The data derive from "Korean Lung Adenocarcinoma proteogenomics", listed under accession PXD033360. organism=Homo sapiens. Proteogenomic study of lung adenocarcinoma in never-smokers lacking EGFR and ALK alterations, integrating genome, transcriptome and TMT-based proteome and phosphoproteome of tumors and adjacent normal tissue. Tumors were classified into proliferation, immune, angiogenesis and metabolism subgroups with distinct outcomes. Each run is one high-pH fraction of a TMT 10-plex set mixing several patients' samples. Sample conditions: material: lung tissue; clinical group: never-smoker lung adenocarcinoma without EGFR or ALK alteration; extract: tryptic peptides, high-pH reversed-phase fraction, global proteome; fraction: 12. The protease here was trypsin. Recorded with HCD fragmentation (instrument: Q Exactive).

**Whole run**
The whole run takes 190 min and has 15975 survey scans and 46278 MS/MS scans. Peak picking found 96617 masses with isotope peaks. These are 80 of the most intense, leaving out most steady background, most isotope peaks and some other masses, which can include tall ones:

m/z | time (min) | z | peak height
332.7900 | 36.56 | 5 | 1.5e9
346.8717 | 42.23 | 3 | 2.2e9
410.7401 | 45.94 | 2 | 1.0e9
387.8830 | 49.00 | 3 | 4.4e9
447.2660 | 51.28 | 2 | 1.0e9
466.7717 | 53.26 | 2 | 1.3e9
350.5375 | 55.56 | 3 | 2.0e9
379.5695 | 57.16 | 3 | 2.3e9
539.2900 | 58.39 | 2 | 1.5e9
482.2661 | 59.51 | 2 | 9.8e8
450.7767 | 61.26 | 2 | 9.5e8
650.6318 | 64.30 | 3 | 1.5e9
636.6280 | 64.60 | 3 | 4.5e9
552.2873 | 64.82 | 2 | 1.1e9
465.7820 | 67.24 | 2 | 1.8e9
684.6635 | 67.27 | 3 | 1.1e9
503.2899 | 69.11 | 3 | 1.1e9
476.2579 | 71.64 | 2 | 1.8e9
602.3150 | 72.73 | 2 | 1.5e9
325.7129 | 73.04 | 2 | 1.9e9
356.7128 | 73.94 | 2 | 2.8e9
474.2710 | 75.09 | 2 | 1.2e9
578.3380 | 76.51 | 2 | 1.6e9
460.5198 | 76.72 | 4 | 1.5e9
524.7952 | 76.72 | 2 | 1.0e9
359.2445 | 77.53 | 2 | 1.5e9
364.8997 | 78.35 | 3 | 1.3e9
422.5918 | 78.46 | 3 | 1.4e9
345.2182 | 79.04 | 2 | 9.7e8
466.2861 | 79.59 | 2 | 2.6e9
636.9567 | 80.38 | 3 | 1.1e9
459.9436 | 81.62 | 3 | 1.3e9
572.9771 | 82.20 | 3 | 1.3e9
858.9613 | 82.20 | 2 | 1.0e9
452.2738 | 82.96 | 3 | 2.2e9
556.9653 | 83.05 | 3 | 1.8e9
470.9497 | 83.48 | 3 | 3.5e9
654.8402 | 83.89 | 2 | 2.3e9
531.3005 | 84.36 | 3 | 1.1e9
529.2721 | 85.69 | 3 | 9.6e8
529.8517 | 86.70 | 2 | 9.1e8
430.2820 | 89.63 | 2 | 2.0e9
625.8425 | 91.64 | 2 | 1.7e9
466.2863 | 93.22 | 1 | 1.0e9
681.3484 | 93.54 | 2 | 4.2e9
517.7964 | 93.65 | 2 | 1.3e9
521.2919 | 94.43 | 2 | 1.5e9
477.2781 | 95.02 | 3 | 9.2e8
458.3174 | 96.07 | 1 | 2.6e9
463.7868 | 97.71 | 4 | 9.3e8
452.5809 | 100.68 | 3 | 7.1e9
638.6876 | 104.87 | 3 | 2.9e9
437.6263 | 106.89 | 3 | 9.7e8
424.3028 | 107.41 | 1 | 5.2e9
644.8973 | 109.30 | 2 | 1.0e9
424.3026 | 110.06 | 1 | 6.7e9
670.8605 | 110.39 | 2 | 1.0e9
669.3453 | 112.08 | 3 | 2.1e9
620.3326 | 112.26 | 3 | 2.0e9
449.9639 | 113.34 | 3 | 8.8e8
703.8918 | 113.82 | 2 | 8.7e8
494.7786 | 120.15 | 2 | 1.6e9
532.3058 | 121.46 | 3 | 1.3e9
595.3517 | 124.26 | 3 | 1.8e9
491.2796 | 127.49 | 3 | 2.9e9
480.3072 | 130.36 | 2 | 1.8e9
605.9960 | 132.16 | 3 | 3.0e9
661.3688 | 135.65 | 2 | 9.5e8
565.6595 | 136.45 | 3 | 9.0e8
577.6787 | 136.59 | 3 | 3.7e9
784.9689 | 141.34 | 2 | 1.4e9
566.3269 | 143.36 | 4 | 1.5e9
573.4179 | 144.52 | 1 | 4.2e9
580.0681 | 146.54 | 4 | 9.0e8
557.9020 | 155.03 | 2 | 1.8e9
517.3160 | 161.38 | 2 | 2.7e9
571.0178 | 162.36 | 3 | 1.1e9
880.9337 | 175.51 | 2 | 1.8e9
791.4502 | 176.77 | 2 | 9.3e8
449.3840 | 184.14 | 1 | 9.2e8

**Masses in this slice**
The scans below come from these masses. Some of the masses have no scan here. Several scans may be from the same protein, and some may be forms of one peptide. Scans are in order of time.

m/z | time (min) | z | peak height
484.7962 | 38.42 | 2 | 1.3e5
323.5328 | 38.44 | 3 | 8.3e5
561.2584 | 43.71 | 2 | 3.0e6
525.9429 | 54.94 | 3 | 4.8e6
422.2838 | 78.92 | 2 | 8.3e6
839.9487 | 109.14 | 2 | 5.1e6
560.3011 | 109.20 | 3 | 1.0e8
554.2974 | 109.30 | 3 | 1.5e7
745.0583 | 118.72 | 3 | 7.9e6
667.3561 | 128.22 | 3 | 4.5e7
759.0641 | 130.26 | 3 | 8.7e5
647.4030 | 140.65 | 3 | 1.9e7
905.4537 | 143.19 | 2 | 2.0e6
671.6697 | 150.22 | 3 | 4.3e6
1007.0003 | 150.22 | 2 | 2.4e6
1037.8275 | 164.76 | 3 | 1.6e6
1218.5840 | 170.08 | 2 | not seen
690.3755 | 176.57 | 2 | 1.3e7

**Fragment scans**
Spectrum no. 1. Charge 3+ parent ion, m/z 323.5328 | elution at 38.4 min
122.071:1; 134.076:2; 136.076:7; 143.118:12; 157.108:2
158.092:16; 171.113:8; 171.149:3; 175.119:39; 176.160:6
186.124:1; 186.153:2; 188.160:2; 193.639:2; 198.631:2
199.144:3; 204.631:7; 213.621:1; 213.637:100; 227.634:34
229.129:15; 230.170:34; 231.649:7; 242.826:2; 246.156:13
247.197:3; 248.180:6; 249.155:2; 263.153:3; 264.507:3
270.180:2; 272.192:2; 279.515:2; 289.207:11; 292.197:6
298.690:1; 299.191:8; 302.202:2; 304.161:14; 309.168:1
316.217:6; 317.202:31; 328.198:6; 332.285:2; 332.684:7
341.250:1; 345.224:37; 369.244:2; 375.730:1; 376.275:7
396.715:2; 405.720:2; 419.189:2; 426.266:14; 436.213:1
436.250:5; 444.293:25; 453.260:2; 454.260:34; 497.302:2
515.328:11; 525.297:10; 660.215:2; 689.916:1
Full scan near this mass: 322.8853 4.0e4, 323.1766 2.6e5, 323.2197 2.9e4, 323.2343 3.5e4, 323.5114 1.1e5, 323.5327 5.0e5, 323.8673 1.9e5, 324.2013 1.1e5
Sequence: [+229.1629]-SHAVVAR
P(correct): 99%
Source protein: Lactotransferrin (LTF, P02788)
Labelled peaks:
mz,ion
175.119,y1
246.156,y2
345.224,y3
444.293,y4
515.328,y5
317.202,b1
454.260,b2
227.634,b2(2+)
525.297,b3
263.153,b3(2+)
157.108,y1-18
158.092,y1-17
229.129,y2-17
328.198,y3-17
436.250,b2-18
289.207,a1
426.266,a2
497.302,a3
143.118,int. AV-28
171.113,int. AV
171.149,int. VV-28
199.144,int. VV
270.180,int. AVV
230.170,tag ion

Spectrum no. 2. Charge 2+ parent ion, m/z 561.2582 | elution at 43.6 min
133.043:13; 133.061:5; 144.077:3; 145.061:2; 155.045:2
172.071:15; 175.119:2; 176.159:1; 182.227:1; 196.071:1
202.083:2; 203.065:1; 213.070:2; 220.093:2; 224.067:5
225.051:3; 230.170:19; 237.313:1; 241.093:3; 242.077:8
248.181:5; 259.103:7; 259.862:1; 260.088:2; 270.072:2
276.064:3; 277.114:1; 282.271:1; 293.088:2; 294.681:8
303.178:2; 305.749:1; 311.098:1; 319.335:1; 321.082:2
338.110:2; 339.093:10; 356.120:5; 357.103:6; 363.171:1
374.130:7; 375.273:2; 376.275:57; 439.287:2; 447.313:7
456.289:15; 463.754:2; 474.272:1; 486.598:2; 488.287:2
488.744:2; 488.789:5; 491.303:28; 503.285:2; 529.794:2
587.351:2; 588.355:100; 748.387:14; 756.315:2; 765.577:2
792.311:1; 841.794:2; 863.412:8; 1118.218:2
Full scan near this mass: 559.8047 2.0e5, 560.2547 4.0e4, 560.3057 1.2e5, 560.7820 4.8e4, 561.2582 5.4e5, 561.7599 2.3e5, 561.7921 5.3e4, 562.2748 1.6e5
Sequence: NGSDC[+57.0215]PDK[+229.1629]
P(correct): 99%
Source protein: Lactotransferrin (LTF, P02788)
Labelled peaks:
mz,ion
376.275,y1
491.303,y2
588.355,y3
748.387,y4
863.412,y5
172.071,b2
259.103,b3
374.130,b4
474.272,y2-17
155.045,b2-17
241.093,b3-18
242.077,b3-17
356.120,b4-18
357.103,b4-17
144.077,a2
145.061,int. GS
203.065,int. SD
260.088,int. GSD
276.064,int. DC[+57.0215]
133.043,immonium C(cam)
230.170,tag ion

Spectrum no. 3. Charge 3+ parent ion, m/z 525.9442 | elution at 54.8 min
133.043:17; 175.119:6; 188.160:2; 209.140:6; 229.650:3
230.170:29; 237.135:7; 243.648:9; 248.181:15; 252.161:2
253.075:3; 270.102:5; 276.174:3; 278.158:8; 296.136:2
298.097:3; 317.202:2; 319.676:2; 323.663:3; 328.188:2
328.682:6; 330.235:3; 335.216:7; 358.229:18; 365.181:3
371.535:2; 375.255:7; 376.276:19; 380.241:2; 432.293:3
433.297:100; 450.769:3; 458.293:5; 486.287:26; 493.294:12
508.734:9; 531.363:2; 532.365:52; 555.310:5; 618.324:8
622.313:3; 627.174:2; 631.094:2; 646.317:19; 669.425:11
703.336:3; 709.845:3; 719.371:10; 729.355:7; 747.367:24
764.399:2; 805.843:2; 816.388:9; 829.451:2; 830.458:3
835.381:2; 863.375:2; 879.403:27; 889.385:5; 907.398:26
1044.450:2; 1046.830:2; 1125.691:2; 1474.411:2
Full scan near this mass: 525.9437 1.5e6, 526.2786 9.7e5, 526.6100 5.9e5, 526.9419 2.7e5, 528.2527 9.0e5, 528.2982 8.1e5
Sequence: [+229.1629]-QQC[+57.0215]TC[+57.0215]HVGK[+229.1629]
P(correct): 99%
Source protein: IgGFc-binding protein (FCGBP, Q9Y6R7)
Labelled peaks:
mz,ion
376.276,y1
433.297,y2
532.365,y3
669.425,y4
335.216,y4(2+)
829.451,y5
358.229,b1
486.287,b2
646.317,b3
747.367,b4
907.398,b5
1044.450,b6
729.355,b4-18
889.385,b5-18
330.235,a1
458.293,a2
618.324,a3
719.371,a4
879.403,a5
209.140,int. HV-28
237.135,int. HV
270.102,int. C[+57.0215]H-28
298.097,int. C[+57.0215]H
133.043,immonium C(cam)
230.170,tag ion

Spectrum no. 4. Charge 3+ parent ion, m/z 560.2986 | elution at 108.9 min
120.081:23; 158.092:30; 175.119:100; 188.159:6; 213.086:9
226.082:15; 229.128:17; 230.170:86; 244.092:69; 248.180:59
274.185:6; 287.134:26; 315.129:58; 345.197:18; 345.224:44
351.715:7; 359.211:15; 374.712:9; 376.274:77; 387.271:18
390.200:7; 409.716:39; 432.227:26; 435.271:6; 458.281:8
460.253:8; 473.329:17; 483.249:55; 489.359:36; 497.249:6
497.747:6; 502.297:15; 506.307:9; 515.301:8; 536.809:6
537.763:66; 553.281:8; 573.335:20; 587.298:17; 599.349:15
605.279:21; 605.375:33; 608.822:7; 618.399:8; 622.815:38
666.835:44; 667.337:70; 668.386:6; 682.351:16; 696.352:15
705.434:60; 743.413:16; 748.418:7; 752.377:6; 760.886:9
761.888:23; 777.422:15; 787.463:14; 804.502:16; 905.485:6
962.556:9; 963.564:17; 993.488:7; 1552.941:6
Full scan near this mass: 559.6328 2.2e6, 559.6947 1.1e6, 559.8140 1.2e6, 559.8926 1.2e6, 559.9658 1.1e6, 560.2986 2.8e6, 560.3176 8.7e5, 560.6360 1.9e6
Sequence: [+229.1629]-C[+57.0215]LRDGAGDVAFIR
P(correct): 99%
Source protein: Lactotransferrin (LTF, P02788)
Labelled peaks:
mz,ion
175.119,y1
435.271,y3
506.307,y4
605.375,y5
777.422,y7
905.485,y9
390.200,b1
537.763,b8(2+)
587.298,b9(2+)
622.815,b10(2+)
696.352,b11(2+)
158.092,y1-17
244.092,int. DGA
120.081,immonium F
230.170,tag ion

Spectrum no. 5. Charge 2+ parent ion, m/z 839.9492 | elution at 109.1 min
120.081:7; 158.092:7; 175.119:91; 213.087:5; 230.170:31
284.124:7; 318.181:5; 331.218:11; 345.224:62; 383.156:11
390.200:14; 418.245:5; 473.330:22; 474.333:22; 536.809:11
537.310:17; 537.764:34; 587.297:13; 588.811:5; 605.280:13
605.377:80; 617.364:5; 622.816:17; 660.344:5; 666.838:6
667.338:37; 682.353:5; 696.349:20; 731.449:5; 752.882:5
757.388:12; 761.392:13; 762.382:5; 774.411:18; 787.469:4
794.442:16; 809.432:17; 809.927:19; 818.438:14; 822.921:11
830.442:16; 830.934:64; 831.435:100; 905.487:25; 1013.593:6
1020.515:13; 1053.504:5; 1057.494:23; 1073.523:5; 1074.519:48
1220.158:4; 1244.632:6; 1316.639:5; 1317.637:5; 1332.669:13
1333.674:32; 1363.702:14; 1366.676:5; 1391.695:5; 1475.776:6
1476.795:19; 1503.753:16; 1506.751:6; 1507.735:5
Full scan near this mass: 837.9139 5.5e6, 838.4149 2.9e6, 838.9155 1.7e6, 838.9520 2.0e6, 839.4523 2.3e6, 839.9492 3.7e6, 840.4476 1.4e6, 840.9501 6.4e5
Same neutral mass as scan 4, in a different charge state and at about the same time. Recurring here: that scan's b1, b8(2+), b9(2+), b10(2+), b11(2+), y1, y5 and y9.
Sequence: [+229.1629]-C[+57.0215]LRDGAGDVAFIR
P(correct): 99%
Source protein: Lactotransferrin (LTF, P02788)
Labelled peaks:
mz,ion
175.119,y1
605.377,y5
905.487,y9
1020.515,y10
588.811,y11(2+)
390.200,b1
774.411,b4
831.435,b5
1074.519,b8
537.764,b8(2+)
587.297,b9(2+)
1244.632,b10
622.816,b10(2+)
1391.695,b11
696.349,b11(2+)
158.092,y1-17
418.245,y3-17
757.388,b4-17
1057.494,b8-17
1363.702,a11
318.181,int. VAF
120.081,immonium F
230.170,tag ion

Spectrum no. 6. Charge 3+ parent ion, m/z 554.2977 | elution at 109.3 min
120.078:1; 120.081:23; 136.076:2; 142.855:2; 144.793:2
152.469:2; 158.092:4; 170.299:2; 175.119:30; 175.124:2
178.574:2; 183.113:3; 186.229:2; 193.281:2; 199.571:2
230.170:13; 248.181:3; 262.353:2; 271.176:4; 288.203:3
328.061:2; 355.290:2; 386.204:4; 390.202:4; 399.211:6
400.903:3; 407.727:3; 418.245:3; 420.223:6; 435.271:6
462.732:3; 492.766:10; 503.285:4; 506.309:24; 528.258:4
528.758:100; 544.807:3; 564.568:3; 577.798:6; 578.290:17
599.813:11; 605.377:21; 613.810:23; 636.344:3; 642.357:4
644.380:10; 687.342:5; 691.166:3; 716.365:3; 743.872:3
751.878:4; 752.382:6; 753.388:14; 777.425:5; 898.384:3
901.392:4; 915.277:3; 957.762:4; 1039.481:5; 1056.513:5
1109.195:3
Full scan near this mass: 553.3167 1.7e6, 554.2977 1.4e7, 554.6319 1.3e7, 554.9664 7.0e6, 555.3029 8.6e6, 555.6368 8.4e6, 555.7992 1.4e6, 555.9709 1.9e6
Against scan 4, the neutral mass is about 18.00 Da lighter. The peaks in common include that scan's b1, y1, y3, y4, y5 and y7. Shifted by that mass, divided by the ion's charge: that scan's b8(2+) to 528.758, b9(2+) to 578.290, b10(2+) to 613.810, b11(2+) to 687.342.
Sequence: [+229.1629]-C[+57.0215]LRD[-18.0106]GAGDVAFIR
P(correct): 85%
Source protein: Lactotransferrin (LTF, P02788)
Labelled peaks:
mz,ion
175.119,y1
288.203,y2
435.271,y3
506.309,y4
605.377,y5
777.425,y7
636.344,y12(2+)
390.202,b1
503.285,b2
1056.513,b8
528.758,b8(2+)
578.290,b9(2+)
613.810,b10(2+)
687.342,b11(2+)
158.092,y1-17
271.176,y2-17
418.245,y3-17
642.357,b3-17
462.732,b7-17(2+)
1039.481,b8-17
120.081,immonium F
230.170,tag ion

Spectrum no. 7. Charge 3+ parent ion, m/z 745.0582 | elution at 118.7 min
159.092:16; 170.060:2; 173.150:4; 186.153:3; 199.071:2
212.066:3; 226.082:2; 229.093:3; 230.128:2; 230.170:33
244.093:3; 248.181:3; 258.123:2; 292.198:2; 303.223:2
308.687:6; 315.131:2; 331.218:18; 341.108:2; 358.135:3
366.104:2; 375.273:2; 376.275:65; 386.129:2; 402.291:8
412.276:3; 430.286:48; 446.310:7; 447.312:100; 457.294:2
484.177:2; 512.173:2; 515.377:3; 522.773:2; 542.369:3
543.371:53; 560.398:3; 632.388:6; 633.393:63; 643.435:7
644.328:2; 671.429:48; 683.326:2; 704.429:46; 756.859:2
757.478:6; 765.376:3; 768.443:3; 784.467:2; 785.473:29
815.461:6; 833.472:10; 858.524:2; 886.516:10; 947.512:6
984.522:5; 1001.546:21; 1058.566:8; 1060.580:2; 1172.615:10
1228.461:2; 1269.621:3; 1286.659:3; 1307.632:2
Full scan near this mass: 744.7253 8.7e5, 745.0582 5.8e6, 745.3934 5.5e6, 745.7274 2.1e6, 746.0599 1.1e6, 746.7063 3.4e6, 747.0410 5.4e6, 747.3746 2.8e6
Sequence: [+229.1629]-TVLQNTDGNNNEAWAK[+229.1629]
P(correct): 80%
Also possible: [+229.1629]-TVIQNTDGNNNEAWAK[+229.1629] (20%)
These differ only by I and L, which have the same mass.
Source protein: Lactotransferrin (LTF, P02788)
Labelled peaks (top candidate):
mz,ion
376.275,y1
447.312,y2
633.393,y3
704.429,y4
833.472,y5
947.512,y6
331.218,b1
430.286,b2
543.371,b3
671.429,b4
785.473,b5
886.516,b6
1001.546,b7
1058.566,b8
1172.615,b9
1286.659,b10
308.687,y3-17(2+)
815.461,y5-18
522.773,y7-17(2+)
412.276,b2-18
768.443,b5-17
984.522,b7-17
1269.621,b10-17
303.223,a1
402.291,a2
515.377,a3
643.435,a4
757.478,a5
858.524,a6
226.082,int. NE-18
229.093,int. NN
230.128,int. AW-28
244.093,int. NE
258.123,int. AW
315.131,int. NEA
358.135,int. NNE
159.092,immonium W
230.170,tag ion

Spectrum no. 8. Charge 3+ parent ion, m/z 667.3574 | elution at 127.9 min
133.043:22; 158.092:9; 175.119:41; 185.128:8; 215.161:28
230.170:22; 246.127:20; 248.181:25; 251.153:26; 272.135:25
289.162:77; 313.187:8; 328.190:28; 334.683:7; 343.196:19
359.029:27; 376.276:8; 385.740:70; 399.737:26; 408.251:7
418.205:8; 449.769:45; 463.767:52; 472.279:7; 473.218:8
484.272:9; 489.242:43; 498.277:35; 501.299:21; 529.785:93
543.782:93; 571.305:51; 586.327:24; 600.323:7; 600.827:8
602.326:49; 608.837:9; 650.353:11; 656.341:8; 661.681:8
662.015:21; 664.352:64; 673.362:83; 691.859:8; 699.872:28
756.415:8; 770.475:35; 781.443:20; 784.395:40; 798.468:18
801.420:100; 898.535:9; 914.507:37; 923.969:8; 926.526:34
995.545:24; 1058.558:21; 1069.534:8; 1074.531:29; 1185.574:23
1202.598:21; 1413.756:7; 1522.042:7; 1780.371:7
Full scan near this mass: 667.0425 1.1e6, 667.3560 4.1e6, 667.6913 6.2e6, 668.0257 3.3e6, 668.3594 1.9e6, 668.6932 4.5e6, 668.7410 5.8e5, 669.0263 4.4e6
Sequence: [+229.1629]-RDSPIQC[+57.0215]IQAIAENR
P(correct): 99%
Source protein: Lactotransferrin (LTF, P02788)
Labelled peaks:
mz,ion
175.119,y1
289.162,y2
418.205,y3
489.242,y4
602.326,y5
673.362,y6
801.420,y7
914.507,y8
1074.531,y9
1202.598,y10
501.299,b2
251.153,b2(2+)
343.196,b4(2+)
798.468,b5
399.737,b5(2+)
926.526,b6
463.767,b6(2+)
543.782,b7(2+)
600.323,b8(2+)
664.352,b9(2+)
699.872,b10(2+)
756.415,b11(2+)
158.092,y1-17
272.135,y2-17
656.341,y6-17
784.395,y7-17
1185.574,y10-17
484.272,b2-17
571.305,b3-17
334.683,b4-17(2+)
781.443,b5-17
1069.534,b7-17
770.475,a5
898.535,a6
661.681,precursor-17(3+)
185.128,int. AI
313.187,int. IQA
473.218,int. C[+57.0215]IQA
133.043,immonium C(cam)
230.170,tag ion
600.827,b8(2+)+i

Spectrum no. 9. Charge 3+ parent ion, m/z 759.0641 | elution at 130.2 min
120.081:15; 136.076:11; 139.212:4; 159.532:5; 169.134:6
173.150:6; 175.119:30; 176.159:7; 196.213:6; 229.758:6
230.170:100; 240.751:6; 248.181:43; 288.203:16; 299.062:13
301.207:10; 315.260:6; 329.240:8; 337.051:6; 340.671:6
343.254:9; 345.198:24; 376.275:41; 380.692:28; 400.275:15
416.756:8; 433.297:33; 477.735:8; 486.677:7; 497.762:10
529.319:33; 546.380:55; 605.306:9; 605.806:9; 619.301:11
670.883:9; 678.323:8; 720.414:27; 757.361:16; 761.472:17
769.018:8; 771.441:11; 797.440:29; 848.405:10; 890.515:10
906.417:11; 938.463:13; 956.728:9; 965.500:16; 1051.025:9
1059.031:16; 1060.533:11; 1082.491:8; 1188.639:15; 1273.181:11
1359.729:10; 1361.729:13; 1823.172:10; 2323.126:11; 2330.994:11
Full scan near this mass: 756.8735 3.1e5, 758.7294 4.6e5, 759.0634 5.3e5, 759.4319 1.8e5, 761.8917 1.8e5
Sequence: unidentified

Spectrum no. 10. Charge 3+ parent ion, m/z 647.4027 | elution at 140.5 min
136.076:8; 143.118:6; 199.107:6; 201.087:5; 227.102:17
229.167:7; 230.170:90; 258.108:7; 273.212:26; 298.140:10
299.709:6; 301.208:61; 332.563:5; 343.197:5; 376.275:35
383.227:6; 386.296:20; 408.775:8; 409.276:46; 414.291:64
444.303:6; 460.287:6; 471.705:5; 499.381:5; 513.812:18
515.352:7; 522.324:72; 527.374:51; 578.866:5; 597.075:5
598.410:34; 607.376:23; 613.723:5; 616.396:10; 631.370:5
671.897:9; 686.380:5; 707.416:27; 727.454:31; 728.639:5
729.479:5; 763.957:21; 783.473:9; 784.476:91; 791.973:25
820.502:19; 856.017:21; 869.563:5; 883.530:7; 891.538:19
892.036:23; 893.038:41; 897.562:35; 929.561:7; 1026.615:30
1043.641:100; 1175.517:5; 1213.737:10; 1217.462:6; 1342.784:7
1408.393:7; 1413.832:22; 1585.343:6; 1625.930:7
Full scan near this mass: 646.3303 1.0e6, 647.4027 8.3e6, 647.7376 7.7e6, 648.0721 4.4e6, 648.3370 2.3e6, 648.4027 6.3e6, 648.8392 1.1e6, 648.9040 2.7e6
Sequence: [+229.1629]-AIIAEGIPEALTRK[+229.1629]
P(correct): 99%
Source protein: ATP-citrate synthase (ACLY, P53396)
Labelled peaks:
mz,ion
376.275,y1
409.276,y5(2+)
1043.641,y7
522.324,y7(2+)
578.866,y8(2+)
1213.737,y9
607.376,y9(2+)
1342.784,y10
671.897,y10(2+)
1413.832,y11
707.416,y11(2+)
763.957,y12(2+)
820.502,y13(2+)
301.208,b1
414.291,b2
527.374,b3
598.410,b4
727.454,b5
784.476,b6
897.562,b7
515.352,y2-17
616.396,y3-17
729.479,y4-17
929.561,y6-17
1026.615,y7-17
513.812,y7-17(2+)
273.212,a1
386.296,a2
499.381,a3
869.563,a7
199.107,int. PE-28
201.087,int. AE
227.102,int. PE
258.108,int. AEG
298.140,int. PEA
230.170,tag ion

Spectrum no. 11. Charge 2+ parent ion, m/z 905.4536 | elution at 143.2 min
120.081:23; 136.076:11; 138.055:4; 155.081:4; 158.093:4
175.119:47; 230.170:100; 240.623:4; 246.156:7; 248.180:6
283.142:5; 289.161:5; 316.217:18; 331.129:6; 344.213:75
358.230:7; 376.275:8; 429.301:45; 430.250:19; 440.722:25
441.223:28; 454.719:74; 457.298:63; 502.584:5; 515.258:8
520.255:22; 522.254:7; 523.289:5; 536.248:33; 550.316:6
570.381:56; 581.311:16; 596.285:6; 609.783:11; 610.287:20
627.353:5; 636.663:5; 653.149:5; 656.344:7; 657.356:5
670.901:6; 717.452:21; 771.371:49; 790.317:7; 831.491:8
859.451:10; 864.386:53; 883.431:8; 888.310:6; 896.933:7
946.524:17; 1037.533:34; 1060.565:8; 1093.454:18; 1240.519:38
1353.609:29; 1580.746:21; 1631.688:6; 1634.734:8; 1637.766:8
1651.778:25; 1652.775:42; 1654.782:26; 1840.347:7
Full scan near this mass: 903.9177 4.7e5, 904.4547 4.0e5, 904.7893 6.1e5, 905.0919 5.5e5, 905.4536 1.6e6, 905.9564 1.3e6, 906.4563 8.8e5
Sequence: [+229.1629]-NLLFNDN[+0.9840]TEC[+57.0215]LAR
P(correct): 50%
Source protein: Lactotransferrin (LTF, P02788), if the peptide is right
Labelled peaks:
mz,ion
175.119,y1
246.156,y2
864.386,y7
1093.454,y9
1240.519,y10
1353.609,y11
344.213,b1
457.298,b2
570.381,b3
717.452,b4
831.491,b5
946.524,b6
158.093,y1-17
316.217,a1
429.301,a2
896.933,precursor-17(2+)
120.081,immonium F
230.170,tag ion

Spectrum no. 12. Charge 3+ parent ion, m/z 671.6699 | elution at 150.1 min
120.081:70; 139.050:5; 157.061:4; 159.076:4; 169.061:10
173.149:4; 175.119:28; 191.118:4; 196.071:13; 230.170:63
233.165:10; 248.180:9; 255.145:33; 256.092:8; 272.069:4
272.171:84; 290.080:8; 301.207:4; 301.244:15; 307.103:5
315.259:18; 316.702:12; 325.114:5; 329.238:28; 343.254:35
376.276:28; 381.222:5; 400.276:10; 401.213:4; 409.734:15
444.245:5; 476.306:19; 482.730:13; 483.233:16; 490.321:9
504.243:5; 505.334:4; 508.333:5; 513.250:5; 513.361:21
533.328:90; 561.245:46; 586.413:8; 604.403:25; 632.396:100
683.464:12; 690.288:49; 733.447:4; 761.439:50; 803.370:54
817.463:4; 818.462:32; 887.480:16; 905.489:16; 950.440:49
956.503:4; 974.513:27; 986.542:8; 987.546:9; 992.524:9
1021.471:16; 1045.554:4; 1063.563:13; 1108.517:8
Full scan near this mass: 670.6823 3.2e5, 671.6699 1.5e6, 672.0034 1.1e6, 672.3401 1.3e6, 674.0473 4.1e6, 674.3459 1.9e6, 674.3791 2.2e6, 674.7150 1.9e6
Sequence: [+229.1629]-VFGVEGSSAFLEC[+57.0215]EPR
P(correct): 99%
Source protein: Semaphorin-3B (SEMA3B, Q13214)
Labelled peaks:
mz,ion
175.119,y1
272.171,y2
401.213,y3
561.245,y4
690.288,y5
803.370,y6
950.440,y7
1021.471,y8
1108.517,y9
329.238,b1
476.306,b2
533.328,b3
632.396,b4
761.439,b5
818.462,b6
905.489,b7
992.524,b8
1063.563,b9
255.145,y2-17
887.480,b7-18
974.513,b8-18
1045.554,b9-18
301.244,a1
505.334,a3
604.403,a4
733.447,a5
159.076,int. SA
272.069,int. EC[+57.0215]-18
290.080,int. EC[+57.0215]
120.081,immonium F
230.170,tag ion

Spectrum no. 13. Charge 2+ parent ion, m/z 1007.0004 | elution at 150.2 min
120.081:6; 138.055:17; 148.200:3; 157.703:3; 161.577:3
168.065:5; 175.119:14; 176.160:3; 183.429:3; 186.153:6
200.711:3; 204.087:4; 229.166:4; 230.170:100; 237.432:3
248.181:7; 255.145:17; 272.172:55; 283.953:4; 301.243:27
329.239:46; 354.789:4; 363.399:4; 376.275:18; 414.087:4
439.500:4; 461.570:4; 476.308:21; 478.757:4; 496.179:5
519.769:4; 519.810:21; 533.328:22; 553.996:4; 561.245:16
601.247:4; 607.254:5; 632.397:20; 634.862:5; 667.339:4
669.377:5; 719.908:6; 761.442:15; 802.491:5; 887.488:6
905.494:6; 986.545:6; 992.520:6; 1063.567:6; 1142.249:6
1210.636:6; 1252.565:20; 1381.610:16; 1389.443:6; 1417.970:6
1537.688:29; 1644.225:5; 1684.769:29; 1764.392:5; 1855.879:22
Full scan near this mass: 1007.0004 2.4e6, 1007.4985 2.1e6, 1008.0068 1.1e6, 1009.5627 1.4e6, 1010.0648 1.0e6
Same neutral mass as scan 12, in a different charge state and at about the same time. The peaks in common include scan 12's b4, b5, b7, b8, b9, y1, y2 and y4.
Sequence: [+229.1629]-VFGVEGSSAFLEC[+57.0215]EPR
P(correct): 99%
Source protein: Semaphorin-3B (SEMA3B, Q13214)
Labelled peaks:
mz,ion
175.119,y1
272.172,y2
561.245,y4
1252.565,y11
1381.610,y12
1537.688,y14
1684.769,y15
329.239,b1
476.308,b2
533.328,b3
632.397,b4
761.442,b5
905.494,b7
992.520,b8
1063.567,b9
1210.636,b10
255.145,y2-17
887.488,b7-18
301.243,a1
120.081,immonium F
230.170,tag ion

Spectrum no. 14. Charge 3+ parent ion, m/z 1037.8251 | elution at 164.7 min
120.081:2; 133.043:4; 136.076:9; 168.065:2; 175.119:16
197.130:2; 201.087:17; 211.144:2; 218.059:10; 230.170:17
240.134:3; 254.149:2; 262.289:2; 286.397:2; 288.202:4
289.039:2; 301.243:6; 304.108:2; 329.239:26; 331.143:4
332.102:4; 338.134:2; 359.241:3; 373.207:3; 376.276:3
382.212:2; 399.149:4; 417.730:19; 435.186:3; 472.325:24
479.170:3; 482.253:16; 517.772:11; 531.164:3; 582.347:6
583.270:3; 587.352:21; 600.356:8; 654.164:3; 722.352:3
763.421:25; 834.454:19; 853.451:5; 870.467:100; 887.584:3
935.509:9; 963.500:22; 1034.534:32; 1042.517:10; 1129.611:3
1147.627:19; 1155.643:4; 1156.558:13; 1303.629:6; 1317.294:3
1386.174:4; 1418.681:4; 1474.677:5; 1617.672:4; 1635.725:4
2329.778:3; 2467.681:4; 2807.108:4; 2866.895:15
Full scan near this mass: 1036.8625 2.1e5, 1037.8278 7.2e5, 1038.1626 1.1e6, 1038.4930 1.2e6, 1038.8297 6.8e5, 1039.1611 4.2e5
Sequence: [+229.1629]-VPSSYAEALC[+57.0215]GLC[+57.0215]GNFNGDPADDLALR
P(correct): 99%
Source protein: IgGFc-binding protein (FCGBP, Q9Y6R7)
Labelled peaks:
mz,ion
175.119,y1
288.202,y2
359.241,y3
472.325,y4
587.352,y5
870.467,y8
1042.517,y10
1156.558,y11
1303.629,y12
329.239,b1
600.356,b4
763.421,b5
834.454,b6
963.500,b7
1034.534,b8
1147.627,b9
582.347,b4-18
1129.611,b9-18
301.243,a1
935.509,a7
201.087,int. AE
218.059,int. C[+57.0215]G
331.143,int. LC[+57.0215]G
332.102,int. C[+57.0215]GN
338.134,int. SSY
399.149,int. DPAD
435.186,int. PSSY
479.170,int. C[+57.0215]GNF
583.270,int. PADDLA
120.081,immonium F
133.043,immonium C(cam)
136.076,immonium Y
230.170,tag ion

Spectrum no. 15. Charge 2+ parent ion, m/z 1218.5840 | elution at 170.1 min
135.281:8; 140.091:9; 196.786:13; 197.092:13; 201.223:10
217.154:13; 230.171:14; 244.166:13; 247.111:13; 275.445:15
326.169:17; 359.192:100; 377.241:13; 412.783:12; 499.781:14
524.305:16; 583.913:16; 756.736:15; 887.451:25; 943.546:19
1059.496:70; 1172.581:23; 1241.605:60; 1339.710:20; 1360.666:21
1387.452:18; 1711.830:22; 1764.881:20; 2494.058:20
Sequence: no confident match

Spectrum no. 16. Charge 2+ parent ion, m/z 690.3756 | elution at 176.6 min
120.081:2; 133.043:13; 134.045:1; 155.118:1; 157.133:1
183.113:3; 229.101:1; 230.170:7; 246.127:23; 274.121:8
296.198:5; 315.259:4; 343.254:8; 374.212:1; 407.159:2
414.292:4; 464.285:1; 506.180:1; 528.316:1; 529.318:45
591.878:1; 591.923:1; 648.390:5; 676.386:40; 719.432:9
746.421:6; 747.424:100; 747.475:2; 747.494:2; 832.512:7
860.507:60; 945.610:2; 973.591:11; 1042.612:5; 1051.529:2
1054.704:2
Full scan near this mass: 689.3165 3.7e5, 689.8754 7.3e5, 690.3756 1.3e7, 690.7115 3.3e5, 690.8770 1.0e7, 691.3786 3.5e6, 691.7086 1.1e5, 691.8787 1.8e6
Sequence: [+229.1629]-LADFALLC[+57.0215]LD
P(correct): 99%
Source protein: Lactotransferrin (LTF, P02788)
Labelled peaks:
mz,ion
134.045,y1
407.159,y3
343.254,b1
414.292,b2
529.318,b3
676.386,b4
747.424,b5
860.507,b6
973.591,b7
315.259,a1
648.390,a4
719.432,a5
832.512,a6
246.127,int. LC[+57.0215]-28
274.121,int. LC[+57.0215]
120.081,immonium F
133.043,immonium C(cam)
230.170,tag ion

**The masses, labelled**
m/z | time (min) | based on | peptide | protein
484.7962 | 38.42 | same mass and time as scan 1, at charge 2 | [+229.1629]-SHAVVAR | LTF
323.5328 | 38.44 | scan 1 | [+229.1629]-SHAVVAR | LTF
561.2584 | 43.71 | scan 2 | NGSDC[+57.0215]PDK[+229.1629] | LTF
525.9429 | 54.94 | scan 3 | [+229.1629]-QQC[+57.0215]TC[+57.0215]HVGK[+229.1629] | FCGBP
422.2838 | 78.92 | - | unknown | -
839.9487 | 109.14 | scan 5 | [+229.1629]-C[+57.0215]LRDGAGDVAFIR | LTF
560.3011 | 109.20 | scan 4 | [+229.1629]-C[+57.0215]LRDGAGDVAFIR | LTF
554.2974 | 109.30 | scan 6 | [+229.1629]-C[+57.0215]LRD[-18.0106]GAGDVAFIR | LTF
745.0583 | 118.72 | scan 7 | [+229.1629]-TVLQNTDGNNNEAWAK[+229.1629] (I or L uncertain) | LTF
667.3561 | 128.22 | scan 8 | [+229.1629]-RDSPIQC[+57.0215]IQAIAENR | LTF
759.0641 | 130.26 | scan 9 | unknown | -
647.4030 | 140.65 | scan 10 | [+229.1629]-AIIAEGIPEALTRK[+229.1629] | ACLY
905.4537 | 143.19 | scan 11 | [+229.1629]-NLLFNDN[+0.9840]TEC[+57.0215]LAR (uncertain) | LTF, if the peptide is right
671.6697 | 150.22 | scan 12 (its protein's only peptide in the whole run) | [+229.1629]-VFGVEGSSAFLEC[+57.0215]EPR | SEMA3B (rests on one peptide)
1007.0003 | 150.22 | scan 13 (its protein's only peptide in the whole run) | [+229.1629]-VFGVEGSSAFLEC[+57.0215]EPR | SEMA3B (rests on one peptide)
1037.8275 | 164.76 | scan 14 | [+229.1629]-VPSSYAEALC[+57.0215]GLC[+57.0215]GNFNGDPADDLALR | FCGBP
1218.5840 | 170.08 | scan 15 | unknown | -
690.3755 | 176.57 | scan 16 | [+229.1629]-LADFALLC[+57.0215]LD | LTF

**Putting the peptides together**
- Scans 1, 2, 4, 5, 6, 7, 8 and 16: 6 peptides of Lactotransferrin (LTF, P02788). These scans cover residues 58-72, 217-229, 271-277, 568-583, 587-596 and 642-649 of its 710 residues. Scan 11 may belong here too.
- Scans 3 and 14: 2 peptides of IgGFc-binding protein (FCGBP, Q9Y6R7). These scans cover residues 991-1017 and 2808-2816 of its 5405 residues.